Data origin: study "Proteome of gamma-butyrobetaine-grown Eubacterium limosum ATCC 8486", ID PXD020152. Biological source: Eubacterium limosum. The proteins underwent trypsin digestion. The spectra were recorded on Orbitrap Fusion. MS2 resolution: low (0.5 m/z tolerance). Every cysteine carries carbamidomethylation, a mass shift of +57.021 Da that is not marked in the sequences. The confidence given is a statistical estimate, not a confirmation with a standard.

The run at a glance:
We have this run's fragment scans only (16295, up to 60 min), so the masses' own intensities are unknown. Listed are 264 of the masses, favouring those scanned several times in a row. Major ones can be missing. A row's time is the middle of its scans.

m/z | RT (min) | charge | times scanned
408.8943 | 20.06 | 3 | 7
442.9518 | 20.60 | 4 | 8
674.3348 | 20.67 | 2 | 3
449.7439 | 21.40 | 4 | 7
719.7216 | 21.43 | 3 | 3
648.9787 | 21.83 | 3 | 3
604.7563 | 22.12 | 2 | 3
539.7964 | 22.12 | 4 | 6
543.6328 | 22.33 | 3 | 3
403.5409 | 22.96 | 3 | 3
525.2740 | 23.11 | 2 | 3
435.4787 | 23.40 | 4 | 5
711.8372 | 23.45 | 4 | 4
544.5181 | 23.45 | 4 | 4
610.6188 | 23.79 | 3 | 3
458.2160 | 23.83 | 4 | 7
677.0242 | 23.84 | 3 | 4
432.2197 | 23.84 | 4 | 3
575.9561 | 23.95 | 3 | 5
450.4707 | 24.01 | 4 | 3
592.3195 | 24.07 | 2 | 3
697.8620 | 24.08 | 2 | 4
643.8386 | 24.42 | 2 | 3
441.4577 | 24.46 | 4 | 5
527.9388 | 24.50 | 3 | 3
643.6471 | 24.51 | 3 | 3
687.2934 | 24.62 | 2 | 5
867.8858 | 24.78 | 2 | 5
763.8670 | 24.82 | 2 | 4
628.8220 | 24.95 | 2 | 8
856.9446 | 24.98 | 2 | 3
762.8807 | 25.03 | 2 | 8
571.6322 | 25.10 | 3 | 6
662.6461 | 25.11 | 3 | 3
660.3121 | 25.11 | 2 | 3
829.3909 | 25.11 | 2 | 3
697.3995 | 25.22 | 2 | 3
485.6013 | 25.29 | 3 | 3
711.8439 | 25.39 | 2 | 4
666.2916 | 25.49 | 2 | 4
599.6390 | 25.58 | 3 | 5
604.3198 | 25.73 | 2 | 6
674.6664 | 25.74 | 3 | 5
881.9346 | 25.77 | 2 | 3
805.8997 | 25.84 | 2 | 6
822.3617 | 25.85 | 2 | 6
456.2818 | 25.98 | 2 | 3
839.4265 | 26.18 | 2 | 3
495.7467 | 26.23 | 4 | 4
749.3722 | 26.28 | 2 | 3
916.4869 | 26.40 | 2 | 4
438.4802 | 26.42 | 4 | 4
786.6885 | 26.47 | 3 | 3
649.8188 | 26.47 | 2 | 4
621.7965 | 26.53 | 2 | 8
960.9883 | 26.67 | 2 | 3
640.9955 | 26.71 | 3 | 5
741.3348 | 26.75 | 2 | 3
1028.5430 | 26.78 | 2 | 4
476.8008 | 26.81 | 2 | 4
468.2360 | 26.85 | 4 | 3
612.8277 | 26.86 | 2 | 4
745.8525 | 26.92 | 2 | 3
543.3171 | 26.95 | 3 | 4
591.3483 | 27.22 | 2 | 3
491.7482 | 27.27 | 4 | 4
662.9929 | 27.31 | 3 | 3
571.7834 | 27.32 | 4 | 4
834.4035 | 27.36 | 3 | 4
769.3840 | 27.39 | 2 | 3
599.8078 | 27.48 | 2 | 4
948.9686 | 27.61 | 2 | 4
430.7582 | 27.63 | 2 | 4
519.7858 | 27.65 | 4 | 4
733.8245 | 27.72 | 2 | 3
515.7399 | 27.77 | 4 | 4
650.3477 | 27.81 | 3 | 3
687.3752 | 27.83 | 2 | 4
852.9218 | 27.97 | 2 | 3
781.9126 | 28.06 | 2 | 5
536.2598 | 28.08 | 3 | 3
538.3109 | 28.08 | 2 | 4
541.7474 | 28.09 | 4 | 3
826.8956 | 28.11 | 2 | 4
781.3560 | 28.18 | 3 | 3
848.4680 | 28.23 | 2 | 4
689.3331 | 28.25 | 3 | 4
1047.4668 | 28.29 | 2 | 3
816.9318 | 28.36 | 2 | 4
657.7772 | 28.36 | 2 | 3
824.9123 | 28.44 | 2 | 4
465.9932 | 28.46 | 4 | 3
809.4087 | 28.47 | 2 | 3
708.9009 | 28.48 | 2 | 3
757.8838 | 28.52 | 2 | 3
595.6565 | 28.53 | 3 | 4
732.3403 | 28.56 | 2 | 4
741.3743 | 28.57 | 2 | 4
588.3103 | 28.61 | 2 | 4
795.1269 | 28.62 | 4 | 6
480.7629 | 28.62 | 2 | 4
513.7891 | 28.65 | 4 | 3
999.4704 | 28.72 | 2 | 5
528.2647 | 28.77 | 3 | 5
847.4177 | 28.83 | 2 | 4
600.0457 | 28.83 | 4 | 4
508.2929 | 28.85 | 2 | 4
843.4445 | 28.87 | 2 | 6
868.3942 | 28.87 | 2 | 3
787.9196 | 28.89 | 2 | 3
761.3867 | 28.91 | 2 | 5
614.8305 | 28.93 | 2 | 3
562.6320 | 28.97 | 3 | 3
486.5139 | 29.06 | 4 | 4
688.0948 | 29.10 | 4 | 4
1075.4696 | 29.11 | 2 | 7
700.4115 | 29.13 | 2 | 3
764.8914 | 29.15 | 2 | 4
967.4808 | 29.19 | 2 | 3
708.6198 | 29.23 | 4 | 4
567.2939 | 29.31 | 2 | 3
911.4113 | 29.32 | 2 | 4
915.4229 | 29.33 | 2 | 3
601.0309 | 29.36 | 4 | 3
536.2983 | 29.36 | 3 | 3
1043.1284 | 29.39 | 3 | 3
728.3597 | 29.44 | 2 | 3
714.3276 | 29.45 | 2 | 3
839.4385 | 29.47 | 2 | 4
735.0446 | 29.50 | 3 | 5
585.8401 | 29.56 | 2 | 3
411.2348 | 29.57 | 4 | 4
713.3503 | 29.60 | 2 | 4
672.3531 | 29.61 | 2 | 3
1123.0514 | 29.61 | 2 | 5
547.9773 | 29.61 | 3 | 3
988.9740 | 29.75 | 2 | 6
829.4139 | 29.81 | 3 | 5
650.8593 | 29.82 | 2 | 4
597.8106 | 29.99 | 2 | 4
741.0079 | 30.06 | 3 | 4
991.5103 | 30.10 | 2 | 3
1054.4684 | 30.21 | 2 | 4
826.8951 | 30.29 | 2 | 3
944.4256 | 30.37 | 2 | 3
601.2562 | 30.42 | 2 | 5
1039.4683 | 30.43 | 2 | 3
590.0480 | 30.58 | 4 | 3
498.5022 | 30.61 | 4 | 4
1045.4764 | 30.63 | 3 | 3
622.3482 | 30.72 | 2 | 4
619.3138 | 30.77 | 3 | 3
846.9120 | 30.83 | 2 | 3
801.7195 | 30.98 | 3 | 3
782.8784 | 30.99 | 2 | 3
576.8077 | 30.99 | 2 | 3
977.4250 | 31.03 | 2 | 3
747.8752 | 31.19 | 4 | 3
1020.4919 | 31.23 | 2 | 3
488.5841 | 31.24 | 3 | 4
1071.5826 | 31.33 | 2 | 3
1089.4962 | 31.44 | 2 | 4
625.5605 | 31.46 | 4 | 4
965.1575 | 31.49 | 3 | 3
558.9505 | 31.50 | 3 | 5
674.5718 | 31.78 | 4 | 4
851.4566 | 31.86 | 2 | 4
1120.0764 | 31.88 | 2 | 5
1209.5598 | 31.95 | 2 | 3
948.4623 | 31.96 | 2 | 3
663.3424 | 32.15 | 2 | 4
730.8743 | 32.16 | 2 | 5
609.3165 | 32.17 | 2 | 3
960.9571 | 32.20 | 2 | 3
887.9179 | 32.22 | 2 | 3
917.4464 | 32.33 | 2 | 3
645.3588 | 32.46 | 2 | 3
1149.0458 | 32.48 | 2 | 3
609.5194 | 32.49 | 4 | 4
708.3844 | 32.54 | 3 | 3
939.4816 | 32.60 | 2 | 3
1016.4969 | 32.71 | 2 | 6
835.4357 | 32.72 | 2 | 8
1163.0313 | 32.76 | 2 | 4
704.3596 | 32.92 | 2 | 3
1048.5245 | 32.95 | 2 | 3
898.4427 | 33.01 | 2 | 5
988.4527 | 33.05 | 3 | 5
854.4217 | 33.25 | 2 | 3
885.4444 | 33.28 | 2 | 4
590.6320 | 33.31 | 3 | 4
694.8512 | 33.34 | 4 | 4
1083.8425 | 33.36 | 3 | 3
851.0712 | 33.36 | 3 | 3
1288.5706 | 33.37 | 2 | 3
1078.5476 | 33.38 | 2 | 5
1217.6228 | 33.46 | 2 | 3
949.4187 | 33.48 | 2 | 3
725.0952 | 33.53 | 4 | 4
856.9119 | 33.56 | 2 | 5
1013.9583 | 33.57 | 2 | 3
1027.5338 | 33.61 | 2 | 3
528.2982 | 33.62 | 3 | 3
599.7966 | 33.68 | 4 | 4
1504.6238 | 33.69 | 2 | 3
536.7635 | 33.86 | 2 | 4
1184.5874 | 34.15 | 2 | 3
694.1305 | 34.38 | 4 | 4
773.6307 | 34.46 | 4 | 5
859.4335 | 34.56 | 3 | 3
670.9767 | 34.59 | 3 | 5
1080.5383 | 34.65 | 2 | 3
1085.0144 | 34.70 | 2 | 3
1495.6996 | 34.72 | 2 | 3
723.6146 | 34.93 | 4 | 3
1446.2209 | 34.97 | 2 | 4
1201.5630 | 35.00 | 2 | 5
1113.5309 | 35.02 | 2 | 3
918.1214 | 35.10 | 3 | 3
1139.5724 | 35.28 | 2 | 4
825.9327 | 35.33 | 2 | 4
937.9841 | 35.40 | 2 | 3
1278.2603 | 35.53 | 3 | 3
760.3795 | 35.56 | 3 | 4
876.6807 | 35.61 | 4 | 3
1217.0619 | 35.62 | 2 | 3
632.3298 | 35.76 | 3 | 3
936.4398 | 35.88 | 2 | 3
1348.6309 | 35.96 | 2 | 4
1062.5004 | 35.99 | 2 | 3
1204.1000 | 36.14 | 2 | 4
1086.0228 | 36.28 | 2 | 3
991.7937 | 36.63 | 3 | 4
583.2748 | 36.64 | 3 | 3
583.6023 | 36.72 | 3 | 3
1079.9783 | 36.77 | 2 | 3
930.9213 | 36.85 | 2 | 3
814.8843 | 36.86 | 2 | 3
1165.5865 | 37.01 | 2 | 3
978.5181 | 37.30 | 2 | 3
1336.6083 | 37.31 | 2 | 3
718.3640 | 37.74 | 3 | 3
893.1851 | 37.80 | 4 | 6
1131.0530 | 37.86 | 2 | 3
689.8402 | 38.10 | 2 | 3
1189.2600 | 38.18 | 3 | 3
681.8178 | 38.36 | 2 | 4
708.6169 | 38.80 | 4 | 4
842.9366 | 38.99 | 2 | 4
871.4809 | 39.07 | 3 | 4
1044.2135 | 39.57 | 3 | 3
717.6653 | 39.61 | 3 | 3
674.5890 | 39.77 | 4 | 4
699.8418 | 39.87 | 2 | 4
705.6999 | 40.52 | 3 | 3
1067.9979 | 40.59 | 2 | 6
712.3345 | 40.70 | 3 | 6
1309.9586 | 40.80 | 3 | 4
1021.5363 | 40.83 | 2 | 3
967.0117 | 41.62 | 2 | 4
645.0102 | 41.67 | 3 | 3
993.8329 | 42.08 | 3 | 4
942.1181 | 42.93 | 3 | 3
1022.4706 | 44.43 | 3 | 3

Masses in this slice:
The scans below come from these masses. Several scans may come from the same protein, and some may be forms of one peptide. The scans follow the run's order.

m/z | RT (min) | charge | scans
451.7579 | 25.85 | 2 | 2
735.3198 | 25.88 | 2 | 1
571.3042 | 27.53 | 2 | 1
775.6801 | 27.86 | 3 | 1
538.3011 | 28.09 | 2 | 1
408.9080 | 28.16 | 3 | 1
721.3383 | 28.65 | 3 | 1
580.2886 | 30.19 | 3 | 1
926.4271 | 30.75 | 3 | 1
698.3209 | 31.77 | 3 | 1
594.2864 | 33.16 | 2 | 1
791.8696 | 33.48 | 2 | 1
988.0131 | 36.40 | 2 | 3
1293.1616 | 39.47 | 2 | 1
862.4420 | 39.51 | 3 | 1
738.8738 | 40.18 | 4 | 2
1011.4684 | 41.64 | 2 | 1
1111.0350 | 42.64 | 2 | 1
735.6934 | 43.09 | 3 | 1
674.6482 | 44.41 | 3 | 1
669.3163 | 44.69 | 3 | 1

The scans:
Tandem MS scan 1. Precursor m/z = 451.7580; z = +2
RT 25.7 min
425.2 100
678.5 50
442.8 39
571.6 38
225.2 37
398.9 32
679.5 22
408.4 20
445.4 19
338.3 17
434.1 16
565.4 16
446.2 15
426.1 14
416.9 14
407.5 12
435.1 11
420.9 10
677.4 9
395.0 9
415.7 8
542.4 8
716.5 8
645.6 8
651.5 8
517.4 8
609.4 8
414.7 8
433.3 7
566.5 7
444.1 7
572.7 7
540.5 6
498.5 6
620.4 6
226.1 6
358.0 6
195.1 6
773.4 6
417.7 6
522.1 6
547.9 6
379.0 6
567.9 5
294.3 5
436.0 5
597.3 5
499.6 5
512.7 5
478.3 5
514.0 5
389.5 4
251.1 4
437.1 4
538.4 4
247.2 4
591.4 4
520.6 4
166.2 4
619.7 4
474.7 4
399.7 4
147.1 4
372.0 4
Annotation: y1 +K 147.1, y2 +F 294.3, y5 +SAL 565.4, y6 +L 678.5, y7(2+) +H 408.4, b2 +SH 225.2, b3 +L 338.3, b4 +S 425.2, b6 +AL 609.4, b6-H2O 591.4, p-H2O(2+) 442.8, b4 13C 426.1, y5 13C 566.5, y6 13C 679.5
Candidate sequences: {"SHLSALFK": "99%"}
From: AraC family transcriptional regulator (B2M23_05595, A0AAC9QSW0)

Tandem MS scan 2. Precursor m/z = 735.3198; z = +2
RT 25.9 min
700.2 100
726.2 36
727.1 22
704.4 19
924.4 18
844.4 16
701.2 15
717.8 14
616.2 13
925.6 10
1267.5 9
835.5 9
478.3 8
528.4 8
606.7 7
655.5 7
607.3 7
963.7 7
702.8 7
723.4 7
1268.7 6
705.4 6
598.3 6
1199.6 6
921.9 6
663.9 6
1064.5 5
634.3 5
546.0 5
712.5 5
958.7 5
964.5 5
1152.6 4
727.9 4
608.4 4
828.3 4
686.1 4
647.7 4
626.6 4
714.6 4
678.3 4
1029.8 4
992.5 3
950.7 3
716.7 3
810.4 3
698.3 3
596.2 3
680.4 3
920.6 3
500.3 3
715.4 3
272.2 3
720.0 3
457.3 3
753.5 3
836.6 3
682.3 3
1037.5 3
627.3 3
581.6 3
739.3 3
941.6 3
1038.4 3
Annotation: y4 478.3, y6 +SD 680.4, y8 +DE 924.4, y9 +I 1037.5, y10 +D 1152.6, y11 +D 1267.5, b9 992.5, b5-H2O 528.4, p-H2O(2+) 726.2, y8 13C 925.6, y11 13C 1268.7
Candidate sequences: {"TTDDIDESDLMSK": "99%"}
From: AraC family transcriptional regulator (B2M23_05595, A0AAC9QSW0)

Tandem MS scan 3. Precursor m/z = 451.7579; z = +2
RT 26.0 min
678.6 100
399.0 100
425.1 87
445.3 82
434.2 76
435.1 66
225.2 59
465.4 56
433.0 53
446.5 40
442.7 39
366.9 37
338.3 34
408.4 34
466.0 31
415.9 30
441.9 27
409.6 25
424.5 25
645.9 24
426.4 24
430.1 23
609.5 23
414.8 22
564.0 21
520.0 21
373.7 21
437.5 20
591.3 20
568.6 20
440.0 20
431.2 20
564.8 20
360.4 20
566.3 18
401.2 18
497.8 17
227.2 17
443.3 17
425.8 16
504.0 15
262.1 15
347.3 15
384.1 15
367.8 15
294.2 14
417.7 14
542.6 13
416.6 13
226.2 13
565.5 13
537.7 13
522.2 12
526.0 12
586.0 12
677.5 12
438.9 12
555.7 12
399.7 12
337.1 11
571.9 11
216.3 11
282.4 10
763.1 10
The same precursor as scan 1 and at about the same time. The peaks in common include scan 1's b2, b3, b6, y2, y5, y6 and y7(2+).
Annotation: y2 +FK 294.2, y5 +SAL 565.5, y6 +L 678.6, y7(2+) +H 408.4, b2 +SH 225.2, b3 +L 338.3, b6 +SAL 609.5, p-H2O(2+) 442.7
Candidate sequences: {"SHLSALFK": "95%"}
From: AraC family transcriptional regulator (B2M23_05595, A0AAC9QSW0)

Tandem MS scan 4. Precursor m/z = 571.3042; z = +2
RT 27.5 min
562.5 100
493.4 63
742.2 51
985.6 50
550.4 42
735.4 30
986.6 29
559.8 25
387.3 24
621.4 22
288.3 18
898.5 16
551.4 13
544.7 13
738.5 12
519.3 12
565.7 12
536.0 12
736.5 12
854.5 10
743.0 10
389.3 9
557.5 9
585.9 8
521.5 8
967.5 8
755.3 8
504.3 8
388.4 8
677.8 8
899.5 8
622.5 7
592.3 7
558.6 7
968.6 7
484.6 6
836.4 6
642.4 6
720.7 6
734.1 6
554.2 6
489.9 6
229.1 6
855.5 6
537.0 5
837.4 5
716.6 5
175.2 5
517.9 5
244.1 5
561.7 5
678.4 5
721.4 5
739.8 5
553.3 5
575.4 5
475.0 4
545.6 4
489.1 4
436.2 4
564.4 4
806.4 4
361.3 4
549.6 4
Annotation: y1 +R 175.2, y2 +L 288.3, y3 +V 387.3, y4 +Y 550.4, y5 +A 621.4, y6 +N 735.4, y7 +Y 898.5, y8 +S 985.6, y8(2+) 493.4, b3 +GVS 244.1, b6 +YNA 592.3, b7 +Y 755.3, b8 +V 854.5, b9 +L 967.5, b4-H2O 389.3, b5-NH3 504.3, b8-H2O 836.4, p-H2O(2+) 562.5, y3 13C 388.4, y4 13C 551.4, y5 13C 622.5, y6 13C 736.5, b8 13C 855.5, y7 13C 899.5, y8 13C 986.6
Candidate sequences: {"GVSYNAYVLR": "99%"}
From: FprA family A-type flavoprotein (B2M23_14785, A0AAC9QWE3)

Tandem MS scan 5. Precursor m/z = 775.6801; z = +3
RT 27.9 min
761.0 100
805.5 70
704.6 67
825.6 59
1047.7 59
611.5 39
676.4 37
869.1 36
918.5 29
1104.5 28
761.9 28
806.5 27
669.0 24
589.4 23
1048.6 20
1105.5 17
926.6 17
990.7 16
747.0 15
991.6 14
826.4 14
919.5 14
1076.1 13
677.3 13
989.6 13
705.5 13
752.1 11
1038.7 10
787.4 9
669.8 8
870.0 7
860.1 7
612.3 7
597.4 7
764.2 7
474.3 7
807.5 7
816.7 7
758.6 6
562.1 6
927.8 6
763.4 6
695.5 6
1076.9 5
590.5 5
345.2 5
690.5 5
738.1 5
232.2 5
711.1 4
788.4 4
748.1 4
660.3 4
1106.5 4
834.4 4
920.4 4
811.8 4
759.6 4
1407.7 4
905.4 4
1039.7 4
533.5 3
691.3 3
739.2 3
Annotation: y2 +GR 232.2, y3 +L 345.2, y4 +E 474.3, y5 +D 589.4, y6 +S 676.4, y7 +E 805.5, y8 +I 918.5, y9 +A 989.6, y13(2+) 711.1, b6 763.4, b7 +A 834.4, b8 +A 905.4, b9(2+) +C 533.5, b11(2+) +GV 611.5, b12(2+) +D 669.0, b13 +A 1407.7, b13(2+) 704.6, b14(2+) +I 761.0, b15(2+) +E 825.6, b16(2+) +S 869.1, b17(2+) +D 926.6, b18(2+) +E 990.7, b19(2+) +L 1047.7, b20(2+) +G 1076.1, y7-H2O 787.4, b13-H2O(2+) 695.5, b14-H2O(2+) 752.1, b16-H2O(2+) 860.1, b19-H2O(2+) 1038.7, y10 or b10-H2O 1104.5, y5 13C 590.5, y6 13C 677.3, y8 13C 919.5
Candidate sequences: {"YDRPCAAACGVDAIESDELGR": "99%"}
From: 4Fe-4S dicluster domain-containing protein (B2M23_19320, A0AAC9W4A8)

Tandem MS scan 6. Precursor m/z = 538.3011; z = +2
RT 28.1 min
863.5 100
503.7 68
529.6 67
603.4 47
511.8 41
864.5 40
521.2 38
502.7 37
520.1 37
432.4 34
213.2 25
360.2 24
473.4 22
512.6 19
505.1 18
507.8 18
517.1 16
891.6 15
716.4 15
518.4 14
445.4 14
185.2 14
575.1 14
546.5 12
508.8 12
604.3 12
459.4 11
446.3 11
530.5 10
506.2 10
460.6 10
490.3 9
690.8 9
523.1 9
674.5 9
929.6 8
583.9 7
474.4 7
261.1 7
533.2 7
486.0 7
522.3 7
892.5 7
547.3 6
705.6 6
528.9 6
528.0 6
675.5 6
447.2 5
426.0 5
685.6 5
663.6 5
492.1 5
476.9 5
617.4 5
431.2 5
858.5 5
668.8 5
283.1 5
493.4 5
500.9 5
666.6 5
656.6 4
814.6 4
Annotation: y6 603.4, y7 +I 716.4, y8 +F 863.5, y8(2+) 432.4, b2 +IV 213.2, b3 +F 360.2, b4 +I 473.4, b8 858.5, b9 +A 929.6, y4-H2O 431.2, a2 185.2, a4 445.4, p-H2O(2+) 529.6, b4 13C 474.4, y6 13C 604.3, y8 13C 864.5
Candidate sequences: {"IVFIGPCAAK": "99%"}
From: 4Fe-4S dicluster domain-containing protein (B2M23_19320, A0AAC9W4A8)

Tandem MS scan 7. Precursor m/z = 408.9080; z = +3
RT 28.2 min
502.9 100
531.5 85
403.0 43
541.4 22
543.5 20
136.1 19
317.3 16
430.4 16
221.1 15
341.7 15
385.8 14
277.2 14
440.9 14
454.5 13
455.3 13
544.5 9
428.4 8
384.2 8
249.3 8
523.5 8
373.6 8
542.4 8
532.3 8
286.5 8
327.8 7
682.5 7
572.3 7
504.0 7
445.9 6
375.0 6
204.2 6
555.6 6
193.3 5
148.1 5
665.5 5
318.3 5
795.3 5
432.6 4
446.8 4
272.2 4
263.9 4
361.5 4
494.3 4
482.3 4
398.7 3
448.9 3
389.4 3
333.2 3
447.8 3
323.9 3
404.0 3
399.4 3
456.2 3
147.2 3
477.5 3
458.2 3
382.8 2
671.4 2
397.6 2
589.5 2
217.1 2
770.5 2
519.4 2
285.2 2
Annotation: y1 +K 147.2, y2 +G 204.2, y3 +L 317.3, y4 +L 430.4, y5 +L 543.5, y6 +Q 671.4, y7(2+) +V 385.8, y8(2+) +H 454.5, y9(2+) +P 502.9, y10(2+) +G 531.5, b2 +YG 221.1, b6 682.5, b6(2+) 341.7, p-H2O(3+) 403.0, Imm-Y 136.1, y5 13C 544.5
Candidate sequences: {"YGPHVQLLLGK": "99%"}
From: FprA family A-type flavoprotein (B2M23_14785, A0AAC9QWE3)

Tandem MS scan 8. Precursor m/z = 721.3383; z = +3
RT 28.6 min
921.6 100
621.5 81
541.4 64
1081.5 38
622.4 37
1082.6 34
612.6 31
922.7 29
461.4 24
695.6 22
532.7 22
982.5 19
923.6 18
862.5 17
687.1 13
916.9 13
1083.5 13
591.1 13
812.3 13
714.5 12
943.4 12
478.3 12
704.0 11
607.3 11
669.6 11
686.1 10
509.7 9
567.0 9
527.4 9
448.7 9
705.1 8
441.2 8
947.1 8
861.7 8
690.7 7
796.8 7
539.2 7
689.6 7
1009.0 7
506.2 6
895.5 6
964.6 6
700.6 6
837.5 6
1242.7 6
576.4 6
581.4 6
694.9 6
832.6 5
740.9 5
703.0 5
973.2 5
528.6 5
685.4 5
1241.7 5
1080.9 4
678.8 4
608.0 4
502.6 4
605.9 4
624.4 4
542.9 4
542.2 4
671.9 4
Annotation: y3 +YMK 441.2, y8 921.6, y8(2+) 461.4, y10(2+) +VC 591.1, y16(2+) 916.9, y17(2+) +L 973.2, b5 539.2, b8 +PCV 895.5, b9 +S 982.5, b11 +VC 1241.7, b11(2+) 621.5, b12(2+) +P 669.6, b16(2+) 861.7, b17(2+) +Y 943.4, b11-H2O(2+) 612.6, y9(2+) or b10(2+) 541.4, b15(2+) or y14(2+) 812.3, y9 or b10 1081.5, y8 13C 922.7
Candidate sequences: {"GCLAHPCVSVCPVNAVYMK": "99%"}
From: 4Fe-4S dicluster domain-containing protein (B2M23_19320, A0AAC9W4A8)

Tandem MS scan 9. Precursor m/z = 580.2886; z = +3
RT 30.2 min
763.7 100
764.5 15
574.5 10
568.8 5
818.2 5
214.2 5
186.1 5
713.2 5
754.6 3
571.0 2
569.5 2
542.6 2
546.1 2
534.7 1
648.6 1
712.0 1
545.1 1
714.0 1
Annotation: y12(2+) 713.2, y13(2+) +T 763.7, y13-H2O(2+) 754.6, a2 186.1, p-H2O(3+) 574.5
Candidate sequences: {"NVTEDLIWVGANDHR": "90%"}
From: FprA family A-type flavoprotein (B2M23_14785, A0AAC9QWE3)

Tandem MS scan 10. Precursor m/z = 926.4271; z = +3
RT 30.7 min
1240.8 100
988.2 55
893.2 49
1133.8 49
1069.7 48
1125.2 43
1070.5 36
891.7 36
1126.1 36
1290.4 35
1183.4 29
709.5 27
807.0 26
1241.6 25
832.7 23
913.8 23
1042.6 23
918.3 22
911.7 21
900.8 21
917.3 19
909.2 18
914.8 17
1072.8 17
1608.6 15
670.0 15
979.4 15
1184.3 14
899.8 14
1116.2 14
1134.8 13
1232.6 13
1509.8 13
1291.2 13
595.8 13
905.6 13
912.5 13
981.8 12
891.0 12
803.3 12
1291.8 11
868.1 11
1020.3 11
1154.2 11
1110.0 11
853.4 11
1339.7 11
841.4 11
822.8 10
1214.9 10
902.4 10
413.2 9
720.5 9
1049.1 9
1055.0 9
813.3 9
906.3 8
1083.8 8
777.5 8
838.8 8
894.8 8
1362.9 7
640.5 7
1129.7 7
Annotation: y7 709.5, y10 +GYI 1042.6, y16(2+) 841.4, y18(2+) +MY 988.2, y19(2+) +Y 1069.7, y20(2+) +Q 1133.8, y21(2+) +V 1183.4, y22(2+) +D 1240.8, y23(2+) +V 1290.4, y24(3+) +P 893.2, b4 413.2, b6 +VQ 640.5, b7 +Y 803.3, b11 1339.7, b8-NH3 917.3
Candidate sequences: {"TPVDVQYMYQNTSAHGYIGGSAFDR": "99%"}
From: AraC family transcriptional regulator (B2M23_05595, A0AAC9QSW0)

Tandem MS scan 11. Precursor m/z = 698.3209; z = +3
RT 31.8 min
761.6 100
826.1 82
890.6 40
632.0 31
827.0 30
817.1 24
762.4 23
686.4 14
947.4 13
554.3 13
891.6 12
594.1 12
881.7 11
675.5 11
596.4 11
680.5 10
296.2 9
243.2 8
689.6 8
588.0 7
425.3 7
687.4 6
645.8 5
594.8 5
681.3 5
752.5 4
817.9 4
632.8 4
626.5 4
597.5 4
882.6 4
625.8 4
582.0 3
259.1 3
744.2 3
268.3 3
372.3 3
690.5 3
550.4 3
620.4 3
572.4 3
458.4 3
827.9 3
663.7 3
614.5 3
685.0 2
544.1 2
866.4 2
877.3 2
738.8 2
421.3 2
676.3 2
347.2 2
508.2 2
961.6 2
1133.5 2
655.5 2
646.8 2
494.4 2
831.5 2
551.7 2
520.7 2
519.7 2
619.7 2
Annotation: y3 +VFR 421.3, y4 +E 550.4, y7(2+) +HEV 458.4, y9(2+) +FE 596.4, y11(2+) +SA 675.5, y13(2+) +N(deam)G 761.6, y14(2+) +E 826.1, y15(2+) +E 890.6, y15(3+) 594.1, y16(2+) +L 947.4, b5 572.4, b7 +N(deam)G 744.2, y14-H2O(2+) 817.1, y15-H2O(2+) 881.7, b3-H2O 296.2, b4-H2O 425.3, b5-H2O 554.3, y10(2+) or y16(3+) 632.0
Candidate sequences: {"EALEEN(deam)GSAFEHEVEVFR": "98%"}
From: AraC family transcriptional regulator (B2M23_05595, A0AAC9QSW0)

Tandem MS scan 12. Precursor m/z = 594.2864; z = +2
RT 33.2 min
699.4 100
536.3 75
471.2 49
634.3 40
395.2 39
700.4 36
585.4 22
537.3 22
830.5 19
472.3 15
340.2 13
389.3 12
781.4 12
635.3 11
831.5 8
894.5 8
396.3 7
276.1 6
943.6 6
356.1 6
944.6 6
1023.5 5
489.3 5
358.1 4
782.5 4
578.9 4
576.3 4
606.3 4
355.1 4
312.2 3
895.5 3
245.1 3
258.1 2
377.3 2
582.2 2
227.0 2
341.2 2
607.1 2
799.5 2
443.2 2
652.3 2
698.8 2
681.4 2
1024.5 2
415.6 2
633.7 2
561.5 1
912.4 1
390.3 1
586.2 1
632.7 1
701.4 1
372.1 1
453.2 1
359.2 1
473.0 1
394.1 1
Annotation: y2 +EK 276.1, y3 +I 389.3, y4 +F 536.3, y5 +Y 699.4, y6 +M 830.5, y7 +L 943.6, b2 +ED 245.1, b3 +L 358.1, b4 +M 489.3, b5 +Y 652.3, y2-H2O 258.1, b2-H2O 227.0, b3-H2O 340.2, b4-H2O 471.2, b5-H2O 634.3, b6-H2O 781.4, b7-H2O 894.5, b8-H2O 1023.5, p-H2O(2+) 585.4, b3 13C 359.2, y3 13C 390.3, b4-H2O 13C 472.3, y4 13C 537.3, b5-H2O 13C 635.3, y5 13C 700.4, b6-H2O 13C 782.5, y6 13C 831.5, b7-H2O 13C 895.5, b8-H2O 13C 1024.5
Candidate sequences: {"EDLMYFIEK": "99%"}
From: FprA family A-type flavoprotein (B2M23_14785, A0AAC9QWE3)

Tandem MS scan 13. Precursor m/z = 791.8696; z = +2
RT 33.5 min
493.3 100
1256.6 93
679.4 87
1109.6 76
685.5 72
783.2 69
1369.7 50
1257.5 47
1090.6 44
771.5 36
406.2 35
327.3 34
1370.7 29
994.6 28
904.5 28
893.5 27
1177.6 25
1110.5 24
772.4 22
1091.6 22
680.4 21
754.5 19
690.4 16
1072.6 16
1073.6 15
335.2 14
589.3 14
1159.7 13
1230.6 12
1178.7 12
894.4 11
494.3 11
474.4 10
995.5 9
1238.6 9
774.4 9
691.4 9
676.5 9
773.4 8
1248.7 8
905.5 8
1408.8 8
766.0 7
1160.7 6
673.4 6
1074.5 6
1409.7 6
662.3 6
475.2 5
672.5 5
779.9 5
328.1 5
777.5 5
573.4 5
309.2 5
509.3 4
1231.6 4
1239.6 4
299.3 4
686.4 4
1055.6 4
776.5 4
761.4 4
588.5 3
Annotation: y2 +CR 335.2, y3 +A 406.2, y4 +S 493.3, y5 +W 679.4, y7 +VD 893.5, y8 +T 994.6, y9 +D 1109.6, y10 +F 1256.6, y11 +L 1369.7, y11(2+) 685.5, b3 +NVL 327.3, b4 +F 474.4, b5 +D 589.3, b6 +T 690.4, b8 +VD 904.5, b9 +W 1090.6, b10 +S 1177.6, b11 +A 1248.7, b12 +C 1408.8, y6-H2O 776.5, y6-NH3 777.5, y10-H2O 1238.6, y11-H2O(2+) 676.5, b3-H2O 309.2, b6-H2O 672.5, b6-NH3 673.4, b7-H2O 771.5, b9-H2O 1072.6, b11-H2O 1230.6, a3 299.3, a7 761.4, p-H2O(2+) 783.2, y4 13C 494.3, y5 13C 680.4, b6 13C 691.4, y7 13C 894.4, b8 13C 905.5, y8 13C 995.5, b9 13C 1091.6, y9 13C 1110.5, b10 13C 1178.7, y10 13C 1257.5, y11 13C 1370.7, b12 13C 1409.7
Candidate sequences: {"NVLFDTVDWSACR": "99%"}
From: FprA family A-type flavoprotein (B2M23_14785, A0AAC9QWE3)

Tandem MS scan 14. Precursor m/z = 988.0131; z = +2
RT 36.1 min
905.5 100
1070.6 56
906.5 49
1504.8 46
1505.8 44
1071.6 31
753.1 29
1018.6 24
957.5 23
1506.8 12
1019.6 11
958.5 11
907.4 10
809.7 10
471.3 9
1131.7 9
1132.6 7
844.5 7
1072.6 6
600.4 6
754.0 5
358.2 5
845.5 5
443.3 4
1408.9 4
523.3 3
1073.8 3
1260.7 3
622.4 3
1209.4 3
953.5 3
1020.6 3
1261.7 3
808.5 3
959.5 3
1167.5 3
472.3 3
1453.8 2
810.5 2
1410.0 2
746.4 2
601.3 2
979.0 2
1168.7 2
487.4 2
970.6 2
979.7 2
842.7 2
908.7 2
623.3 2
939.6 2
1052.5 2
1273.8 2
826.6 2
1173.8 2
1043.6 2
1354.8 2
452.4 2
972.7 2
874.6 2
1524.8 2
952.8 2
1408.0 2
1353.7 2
Annotation: y3 +NYR 452.4, y4 +A 523.3, y5 +V 622.4, y7 +GE 808.5, y8 +P 905.5, y9 +I 1018.6, y10 +I 1131.7, y11 +E 1260.7, y13 +PF 1504.8, y13(2+) 753.1, y14(2+) +I 809.7, b3 +VEE 358.2, b4 +I 471.3, b7 +PFE 844.5, b8 +I 957.5, b9 +I 1070.6, b12 +PGE 1353.7, b8-H2O 939.6, a4 443.3, p-H2O(2+) 979.0, b4 13C 472.3, b7 13C 845.5, y8 13C 906.5, b8 13C 958.5, y9 13C 1019.6, b9 13C 1071.6, y10 13C 1132.6, y11 13C 1261.7, b12 13C 1354.8, y13 13C 1505.8
Candidate sequences: {"VEEIPFEIIPGEVANYR": "99%"}
From: 4Fe-4S dicluster domain-containing protein (B2M23_19320, A0AAC9W4A8)

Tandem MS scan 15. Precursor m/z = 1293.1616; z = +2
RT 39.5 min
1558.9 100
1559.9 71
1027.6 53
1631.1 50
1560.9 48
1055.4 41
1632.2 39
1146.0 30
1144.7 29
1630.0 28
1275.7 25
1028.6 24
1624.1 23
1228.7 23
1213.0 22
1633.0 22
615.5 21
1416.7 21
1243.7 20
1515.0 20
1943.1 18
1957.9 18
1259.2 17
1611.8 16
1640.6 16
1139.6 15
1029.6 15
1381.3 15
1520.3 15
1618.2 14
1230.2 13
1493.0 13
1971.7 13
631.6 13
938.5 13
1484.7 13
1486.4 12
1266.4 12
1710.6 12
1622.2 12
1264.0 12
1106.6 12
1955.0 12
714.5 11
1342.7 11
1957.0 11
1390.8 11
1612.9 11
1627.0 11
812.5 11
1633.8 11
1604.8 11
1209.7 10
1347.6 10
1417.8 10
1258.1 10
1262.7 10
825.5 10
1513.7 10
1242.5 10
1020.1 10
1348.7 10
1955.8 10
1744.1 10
Annotation: y8 812.5, y11 +GQF 1144.7, y12 +V 1243.7, y13 +F 1390.8, y15 +PA 1558.9, y16 +A 1630.0, y19 +AEI 1943.1, y24(2+) 1228.7, b7 714.5, b10 +EIA 1027.6, b13 +PAF 1342.7, b16 +VGQ 1627.0, b8-H2O 825.5, b9-H2O 938.5, b11-H2O 1106.6, b10 13C 1028.6, y15 13C 1559.9
Candidate sequences: {"EGDEVIAEIAPAFVGQFGPLATPEK": "90%"}
From: 4Fe-4S dicluster domain-containing protein (B2M23_19320, A0AAC9W4A8)

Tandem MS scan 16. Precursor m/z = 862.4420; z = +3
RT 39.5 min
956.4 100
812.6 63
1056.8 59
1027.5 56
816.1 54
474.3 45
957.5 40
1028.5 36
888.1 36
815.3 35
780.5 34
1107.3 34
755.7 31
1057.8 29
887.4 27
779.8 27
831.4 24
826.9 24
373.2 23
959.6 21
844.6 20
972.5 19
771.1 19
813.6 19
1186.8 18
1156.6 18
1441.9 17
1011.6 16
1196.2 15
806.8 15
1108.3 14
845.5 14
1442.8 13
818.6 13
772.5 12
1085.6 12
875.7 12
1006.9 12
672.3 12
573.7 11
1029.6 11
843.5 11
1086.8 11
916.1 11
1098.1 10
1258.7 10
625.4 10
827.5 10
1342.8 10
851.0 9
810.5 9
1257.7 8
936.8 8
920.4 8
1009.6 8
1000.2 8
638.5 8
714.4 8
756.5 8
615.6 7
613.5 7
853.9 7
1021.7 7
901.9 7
The same neutral mass as scan 15, in a different charge state and at about the same time. Recurring here: that scan's b7, b10, b13 and y8.
Annotation: y3 +PEK 373.2, y4 +T 474.3, y8 812.6, y9 +F 959.6, y15(2+) 779.8, y16(2+) +A 815.3, y18(2+) +EI 936.8, b7 714.4, b8 +E 843.5, b9 +I 956.4, b10 +A 1027.5, b13 +PAF 1342.8, b13(2+) 672.3, b14 +V 1441.9, b17(2+) +GQF 887.4, b18(2+) +G 916.1, b21(2+) +PLA 1056.8, b22(2+) +T 1107.3, y12-H2O(2+) 613.5, b10-H2O 1009.6, b22-H2O(2+) 1098.1, y8 13C 813.6, b9 13C 957.5, b10 13C 1028.5, b14 13C 1442.8
Candidate sequences: {"EGDEVIAEIAPAFVGQFGPLATPEK": "99%"}
From: 4Fe-4S dicluster domain-containing protein (B2M23_19320, A0AAC9W4A8)

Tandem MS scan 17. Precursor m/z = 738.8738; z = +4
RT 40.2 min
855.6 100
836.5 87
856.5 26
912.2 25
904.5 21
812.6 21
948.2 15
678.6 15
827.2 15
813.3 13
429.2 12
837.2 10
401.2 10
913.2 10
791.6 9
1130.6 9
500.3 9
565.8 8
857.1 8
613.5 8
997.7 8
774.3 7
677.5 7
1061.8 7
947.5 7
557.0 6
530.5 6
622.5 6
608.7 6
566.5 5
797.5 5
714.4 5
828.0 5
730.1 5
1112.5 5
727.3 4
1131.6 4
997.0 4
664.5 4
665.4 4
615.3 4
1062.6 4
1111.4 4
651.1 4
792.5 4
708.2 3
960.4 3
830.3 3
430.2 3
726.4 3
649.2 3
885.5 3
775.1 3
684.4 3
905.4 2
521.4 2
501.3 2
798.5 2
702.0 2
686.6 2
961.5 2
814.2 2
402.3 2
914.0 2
Annotation: y6 797.5, y15(2+) 827.2, y16(2+) +G 855.6, y17(2+) +L 912.2, y18(2+) +A 947.5, y19(2+) +V 997.0, y23(3+) 812.6, y24(3+) +A 836.5, y26(3+) +GF 904.5, b9 960.4, b11 +VA 1130.6, b11(2+) 565.8, b4-H2O 429.2, b5-H2O 500.3, b6-H2O 615.3, b7-H2O 714.4, y14(2+) or b16-H2O(2+) 791.6, b4-H2O 13C 430.2, b5-H2O 13C 501.3, y6 13C 798.5, b9 13C 961.5, b11 13C 1131.6
Candidate sequences: {"ELGFADVVEVALGADLGAVEEAHHYVNK": "99%"}
From: 4Fe-4S dicluster domain-containing protein (B2M23_19320, A0AAC9W4A8)

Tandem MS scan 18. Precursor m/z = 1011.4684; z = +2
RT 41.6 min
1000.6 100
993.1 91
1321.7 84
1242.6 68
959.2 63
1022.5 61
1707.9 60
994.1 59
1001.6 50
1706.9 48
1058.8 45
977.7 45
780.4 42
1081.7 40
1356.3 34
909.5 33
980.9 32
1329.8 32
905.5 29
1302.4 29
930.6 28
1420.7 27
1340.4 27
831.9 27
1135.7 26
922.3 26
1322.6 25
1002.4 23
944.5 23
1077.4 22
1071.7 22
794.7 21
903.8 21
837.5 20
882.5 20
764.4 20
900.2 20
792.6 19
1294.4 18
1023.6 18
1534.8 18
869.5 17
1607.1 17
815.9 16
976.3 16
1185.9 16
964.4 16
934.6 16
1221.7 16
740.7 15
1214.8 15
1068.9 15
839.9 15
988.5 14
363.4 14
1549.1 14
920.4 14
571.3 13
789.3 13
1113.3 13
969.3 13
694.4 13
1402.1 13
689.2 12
Annotation: y7 780.4, y8 +E 909.5, y9 +L 1022.5, y10 +I 1135.7, y12 +DA 1321.7, y13 +V 1420.7, b9 1000.6, b11 +LE 1242.6, b12 +S 1329.8, b15 +M(ox)ET 1706.9, b8-H2O 869.5, b9 13C 1001.6, y9 13C 1023.6, y12 13C 1322.6, b15 13C 1707.9
Candidate sequences: {"ELDMLVDAILESM(ox)ETPEA": "99%"}
From: FprA family A-type flavoprotein (B2M23_14785, A0AAC9QWE3)

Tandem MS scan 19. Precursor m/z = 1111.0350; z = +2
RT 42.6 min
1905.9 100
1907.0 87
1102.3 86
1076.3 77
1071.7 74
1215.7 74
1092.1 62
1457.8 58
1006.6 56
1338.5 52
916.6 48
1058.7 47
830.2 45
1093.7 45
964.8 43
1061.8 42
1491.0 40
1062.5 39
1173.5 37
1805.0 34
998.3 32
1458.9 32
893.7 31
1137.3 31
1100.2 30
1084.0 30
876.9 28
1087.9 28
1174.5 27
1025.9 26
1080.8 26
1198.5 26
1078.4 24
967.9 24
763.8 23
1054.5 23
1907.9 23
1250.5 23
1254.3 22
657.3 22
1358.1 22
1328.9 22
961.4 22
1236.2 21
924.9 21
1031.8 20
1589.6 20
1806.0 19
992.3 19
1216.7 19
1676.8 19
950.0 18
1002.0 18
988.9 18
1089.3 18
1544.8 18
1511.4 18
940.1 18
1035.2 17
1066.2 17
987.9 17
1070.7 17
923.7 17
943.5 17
Annotation: y8 893.7, y9 +L 1006.6, b8 916.6, b9 +D 1031.8, b11 +AI 1215.7, b12 +L 1328.9, b13 +E 1457.8, b14 +S 1544.8, b16 +ME 1805.0, b17 +T 1905.9, p-H2O(2+) 1102.3, b11 13C 1216.7, b13 13C 1458.9, b16 13C 1806.0, b17 13C 1907.0
Candidate sequences: {"AKELDM(ox)LVDAILESMETPEA": "99%"}
From: FprA family A-type flavoprotein (B2M23_14785, A0AAC9QWE3)

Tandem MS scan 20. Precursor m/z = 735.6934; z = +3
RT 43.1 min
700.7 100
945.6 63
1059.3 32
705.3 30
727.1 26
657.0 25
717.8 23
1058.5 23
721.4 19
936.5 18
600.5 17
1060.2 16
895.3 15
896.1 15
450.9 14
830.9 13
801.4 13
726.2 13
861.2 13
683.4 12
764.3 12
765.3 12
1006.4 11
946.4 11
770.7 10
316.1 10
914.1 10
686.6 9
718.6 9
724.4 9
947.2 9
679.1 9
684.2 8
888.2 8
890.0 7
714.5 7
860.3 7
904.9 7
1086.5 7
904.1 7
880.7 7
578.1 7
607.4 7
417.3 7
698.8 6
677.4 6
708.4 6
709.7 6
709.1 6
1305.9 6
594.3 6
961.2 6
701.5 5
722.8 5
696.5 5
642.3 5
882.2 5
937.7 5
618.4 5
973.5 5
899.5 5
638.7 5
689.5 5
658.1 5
Annotation: y3 +PEA 316.1, y4 +T 417.3, y6 +ME 677.4, y7 +S 764.3, y9 +LE 1006.4, b7 801.4, b8(2+) +V 450.9, b10 +DA 1086.5, b11(2+) +I 600.5, b12(2+) +L 657.0, b13(2+) +E 721.4, b15(2+) +SM 830.9, b16(2+) +E 895.3, b17(2+) +T 945.6, b17-H2O(2+) 936.5, b19(2+) or y19-H2O(2+) 1058.5
Candidate sequences: {"AKELDMLVDAILESMETPEA": "99%"}
From: FprA family A-type flavoprotein (B2M23_14785, A0AAC9QWE3)

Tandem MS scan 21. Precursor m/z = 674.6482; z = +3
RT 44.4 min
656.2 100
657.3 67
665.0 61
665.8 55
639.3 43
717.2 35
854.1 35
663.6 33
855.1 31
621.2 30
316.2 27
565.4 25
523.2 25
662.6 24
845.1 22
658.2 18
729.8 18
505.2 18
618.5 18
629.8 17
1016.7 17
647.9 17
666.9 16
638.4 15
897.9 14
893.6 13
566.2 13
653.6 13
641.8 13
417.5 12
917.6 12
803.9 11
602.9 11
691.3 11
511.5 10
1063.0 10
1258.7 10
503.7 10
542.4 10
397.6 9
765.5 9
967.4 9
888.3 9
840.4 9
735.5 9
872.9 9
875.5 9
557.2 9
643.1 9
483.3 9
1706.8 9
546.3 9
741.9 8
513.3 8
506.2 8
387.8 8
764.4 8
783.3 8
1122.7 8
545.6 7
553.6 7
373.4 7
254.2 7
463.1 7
Against scan 19, the neutral mass is about 199.13 Da lighter. Shifted by that mass: scan 19's b8 to 717.2 (b6 here), b11 to 1016.7 (b9 here), b13 to 1258.7 (b11 here), b17 to 1706.8 (b15 here).
Annotation: y3 +PEA 316.2, y4 +T 417.5, y5 +E 546.3, y7 +SM 764.4, b4 505.2, b5 +L 618.5, b6 +V 717.2, b9 +DAI 1016.7, b10(2+) +L 565.4, b11 +E 1258.7, b11(2+) 629.8, b15 1706.8, b15(2+) 854.1, b11-H2O(2+) 621.2, b15-H2O(2+) 845.1, a8 or y8-H2O 875.5, y8 or b16-H2O(2+) 893.6, b4 13C 506.2
Candidate sequences: {"ELDM(ox)LVDAILESMETPEA": "90%"}
From: FprA family A-type flavoprotein (B2M23_14785, A0AAC9QWE3)

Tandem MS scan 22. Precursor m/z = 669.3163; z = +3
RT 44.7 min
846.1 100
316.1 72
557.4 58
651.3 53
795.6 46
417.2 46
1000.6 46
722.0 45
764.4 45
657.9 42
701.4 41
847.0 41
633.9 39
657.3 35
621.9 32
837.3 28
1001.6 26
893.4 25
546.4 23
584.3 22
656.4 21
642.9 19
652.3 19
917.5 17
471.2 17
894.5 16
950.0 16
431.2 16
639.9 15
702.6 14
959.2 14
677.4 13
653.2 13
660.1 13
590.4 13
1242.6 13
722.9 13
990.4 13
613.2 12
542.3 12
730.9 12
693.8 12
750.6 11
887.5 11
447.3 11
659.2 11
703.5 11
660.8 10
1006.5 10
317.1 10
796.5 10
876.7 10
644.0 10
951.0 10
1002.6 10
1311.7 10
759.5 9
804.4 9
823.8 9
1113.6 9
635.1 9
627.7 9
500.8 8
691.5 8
Relative to scan 18, the neutral mass is about 16.00 Da lighter. Shared peaks include scan 18's b9 and b11. Moved by the same mass: scan 18's y7 to 764.4, y8 to 893.4, y9 to 1006.5.
Annotation: y3 +PEA 316.1, y4 +T 417.2, y5 +E 546.4, y6 +M 677.4, y7 +S 764.4, y8 +E 893.4, y9 +L 1006.5, b6 701.4, b8 +DA 887.5, b9 +I 1000.6, b9(2+) 500.8, b10 +L 1113.6, b10(2+) 557.4, b11 +E 1242.6, b11(2+) 621.9, b13(2+) +SM 730.9, b14(2+) +E 795.6, b15(2+) +T 846.1, b17(2+) +PE 959.2, b4-H2O 471.2, b5-H2O 584.3, b12-H2O 1311.7, b12-H2O(2+) 656.4, b13-H2O(2+) 722.0, b17-H2O(2+) 950.0, b6 13C 702.6, b9 13C 1001.6
Candidate sequences: {"ELDMLVDAILESMETPEA": "99%"}
From: FprA family A-type flavoprotein (B2M23_14785, A0AAC9QWE3)

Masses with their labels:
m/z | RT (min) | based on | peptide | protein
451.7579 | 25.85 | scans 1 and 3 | SHLSALFK | AraC family transcriptional regulator (A0AAC9QSW0)
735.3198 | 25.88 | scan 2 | TTDDIDESDLMSK | AraC family transcriptional regulator (A0AAC9QSW0)
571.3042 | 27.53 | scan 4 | GVSYNAYVLR | FprA family A-type flavoprotein (A0AAC9QWE3)
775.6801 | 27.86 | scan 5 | YDRPCAAACGVDAIESDELGR | 4Fe-4S dicluster domain-containing protein (A0AAC9W4A8)
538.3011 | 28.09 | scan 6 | IVFIGPCAAK | 4Fe-4S dicluster domain-containing protein (A0AAC9W4A8)
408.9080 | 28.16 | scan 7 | YGPHVQLLLGK | FprA family A-type flavoprotein (A0AAC9QWE3)
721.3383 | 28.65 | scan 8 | GCLAHPCVSVCPVNAVYMK | 4Fe-4S dicluster domain-containing protein (A0AAC9W4A8)
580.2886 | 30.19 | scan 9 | NVTEDLIWVGANDHR | FprA family A-type flavoprotein (A0AAC9QWE3)
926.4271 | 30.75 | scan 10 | TPVDVQYMYQNTSAHGYIGGSAFDR | AraC family transcriptional regulator (A0AAC9QSW0)
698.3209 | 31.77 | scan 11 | EALEEN(deam)GSAFEHEVEVFR | AraC family transcriptional regulator (A0AAC9QSW0)
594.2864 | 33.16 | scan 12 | EDLMYFIEK | FprA family A-type flavoprotein (A0AAC9QWE3)
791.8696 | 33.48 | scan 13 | NVLFDTVDWSACR | FprA family A-type flavoprotein (A0AAC9QWE3)
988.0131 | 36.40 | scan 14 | VEEIPFEIIPGEVANYR | 4Fe-4S dicluster domain-containing protein (A0AAC9W4A8)
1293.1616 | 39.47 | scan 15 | EGDEVIAEIAPAFVGQFGPLATPEK | 4Fe-4S dicluster domain-containing protein (A0AAC9W4A8)
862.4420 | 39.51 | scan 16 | EGDEVIAEIAPAFVGQFGPLATPEK | 4Fe-4S dicluster domain-containing protein (A0AAC9W4A8)
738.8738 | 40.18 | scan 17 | ELGFADVVEVALGADLGAVEEAHHYVNK | 4Fe-4S dicluster domain-containing protein (A0AAC9W4A8)
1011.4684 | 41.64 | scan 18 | ELDMLVDAILESM(ox)ETPEA | FprA family A-type flavoprotein (A0AAC9QWE3)
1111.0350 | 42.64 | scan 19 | AKELDM(ox)LVDAILESMETPEA | FprA family A-type flavoprotein (A0AAC9QWE3)
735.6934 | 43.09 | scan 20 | AKELDMLVDAILESMETPEA | FprA family A-type flavoprotein (A0AAC9QWE3)
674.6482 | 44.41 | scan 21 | ELDM(ox)LVDAILESMETPEA | FprA family A-type flavoprotein (A0AAC9QWE3)
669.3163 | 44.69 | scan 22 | ELDMLVDAILESMETPEA | FprA family A-type flavoprotein (A0AAC9QWE3)

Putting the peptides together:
- Scans 1, 2, 3, 10 and 11: 4 peptides of AraC family transcriptional regulator (B2M23_05595, A0AAC9QSW0). These scans cover residues 132-149, 231-255, 271-283 and 324-331 of its 395 residues.
- Scans 4, 7, 9, 12, 13, 18, 19, 20, 21 and 22: 7 peptides of FprA family A-type flavoprotein (B2M23_14785, A0AAC9QWE3). These scans cover residues 6-20, 33-42, 46-58, 205-215, 236-244 and 388-407 of its 407 residues.
- Scans 5, 6, 8, 14, 15, 16 and 17: 6 peptides of 4Fe-4S dicluster domain-containing protein (B2M23_19320, A0AAC9W4A8). These scans cover residues 33-49, 122-140, 169-189, 227-251, 258-285 and 340-349 of its 506 residues.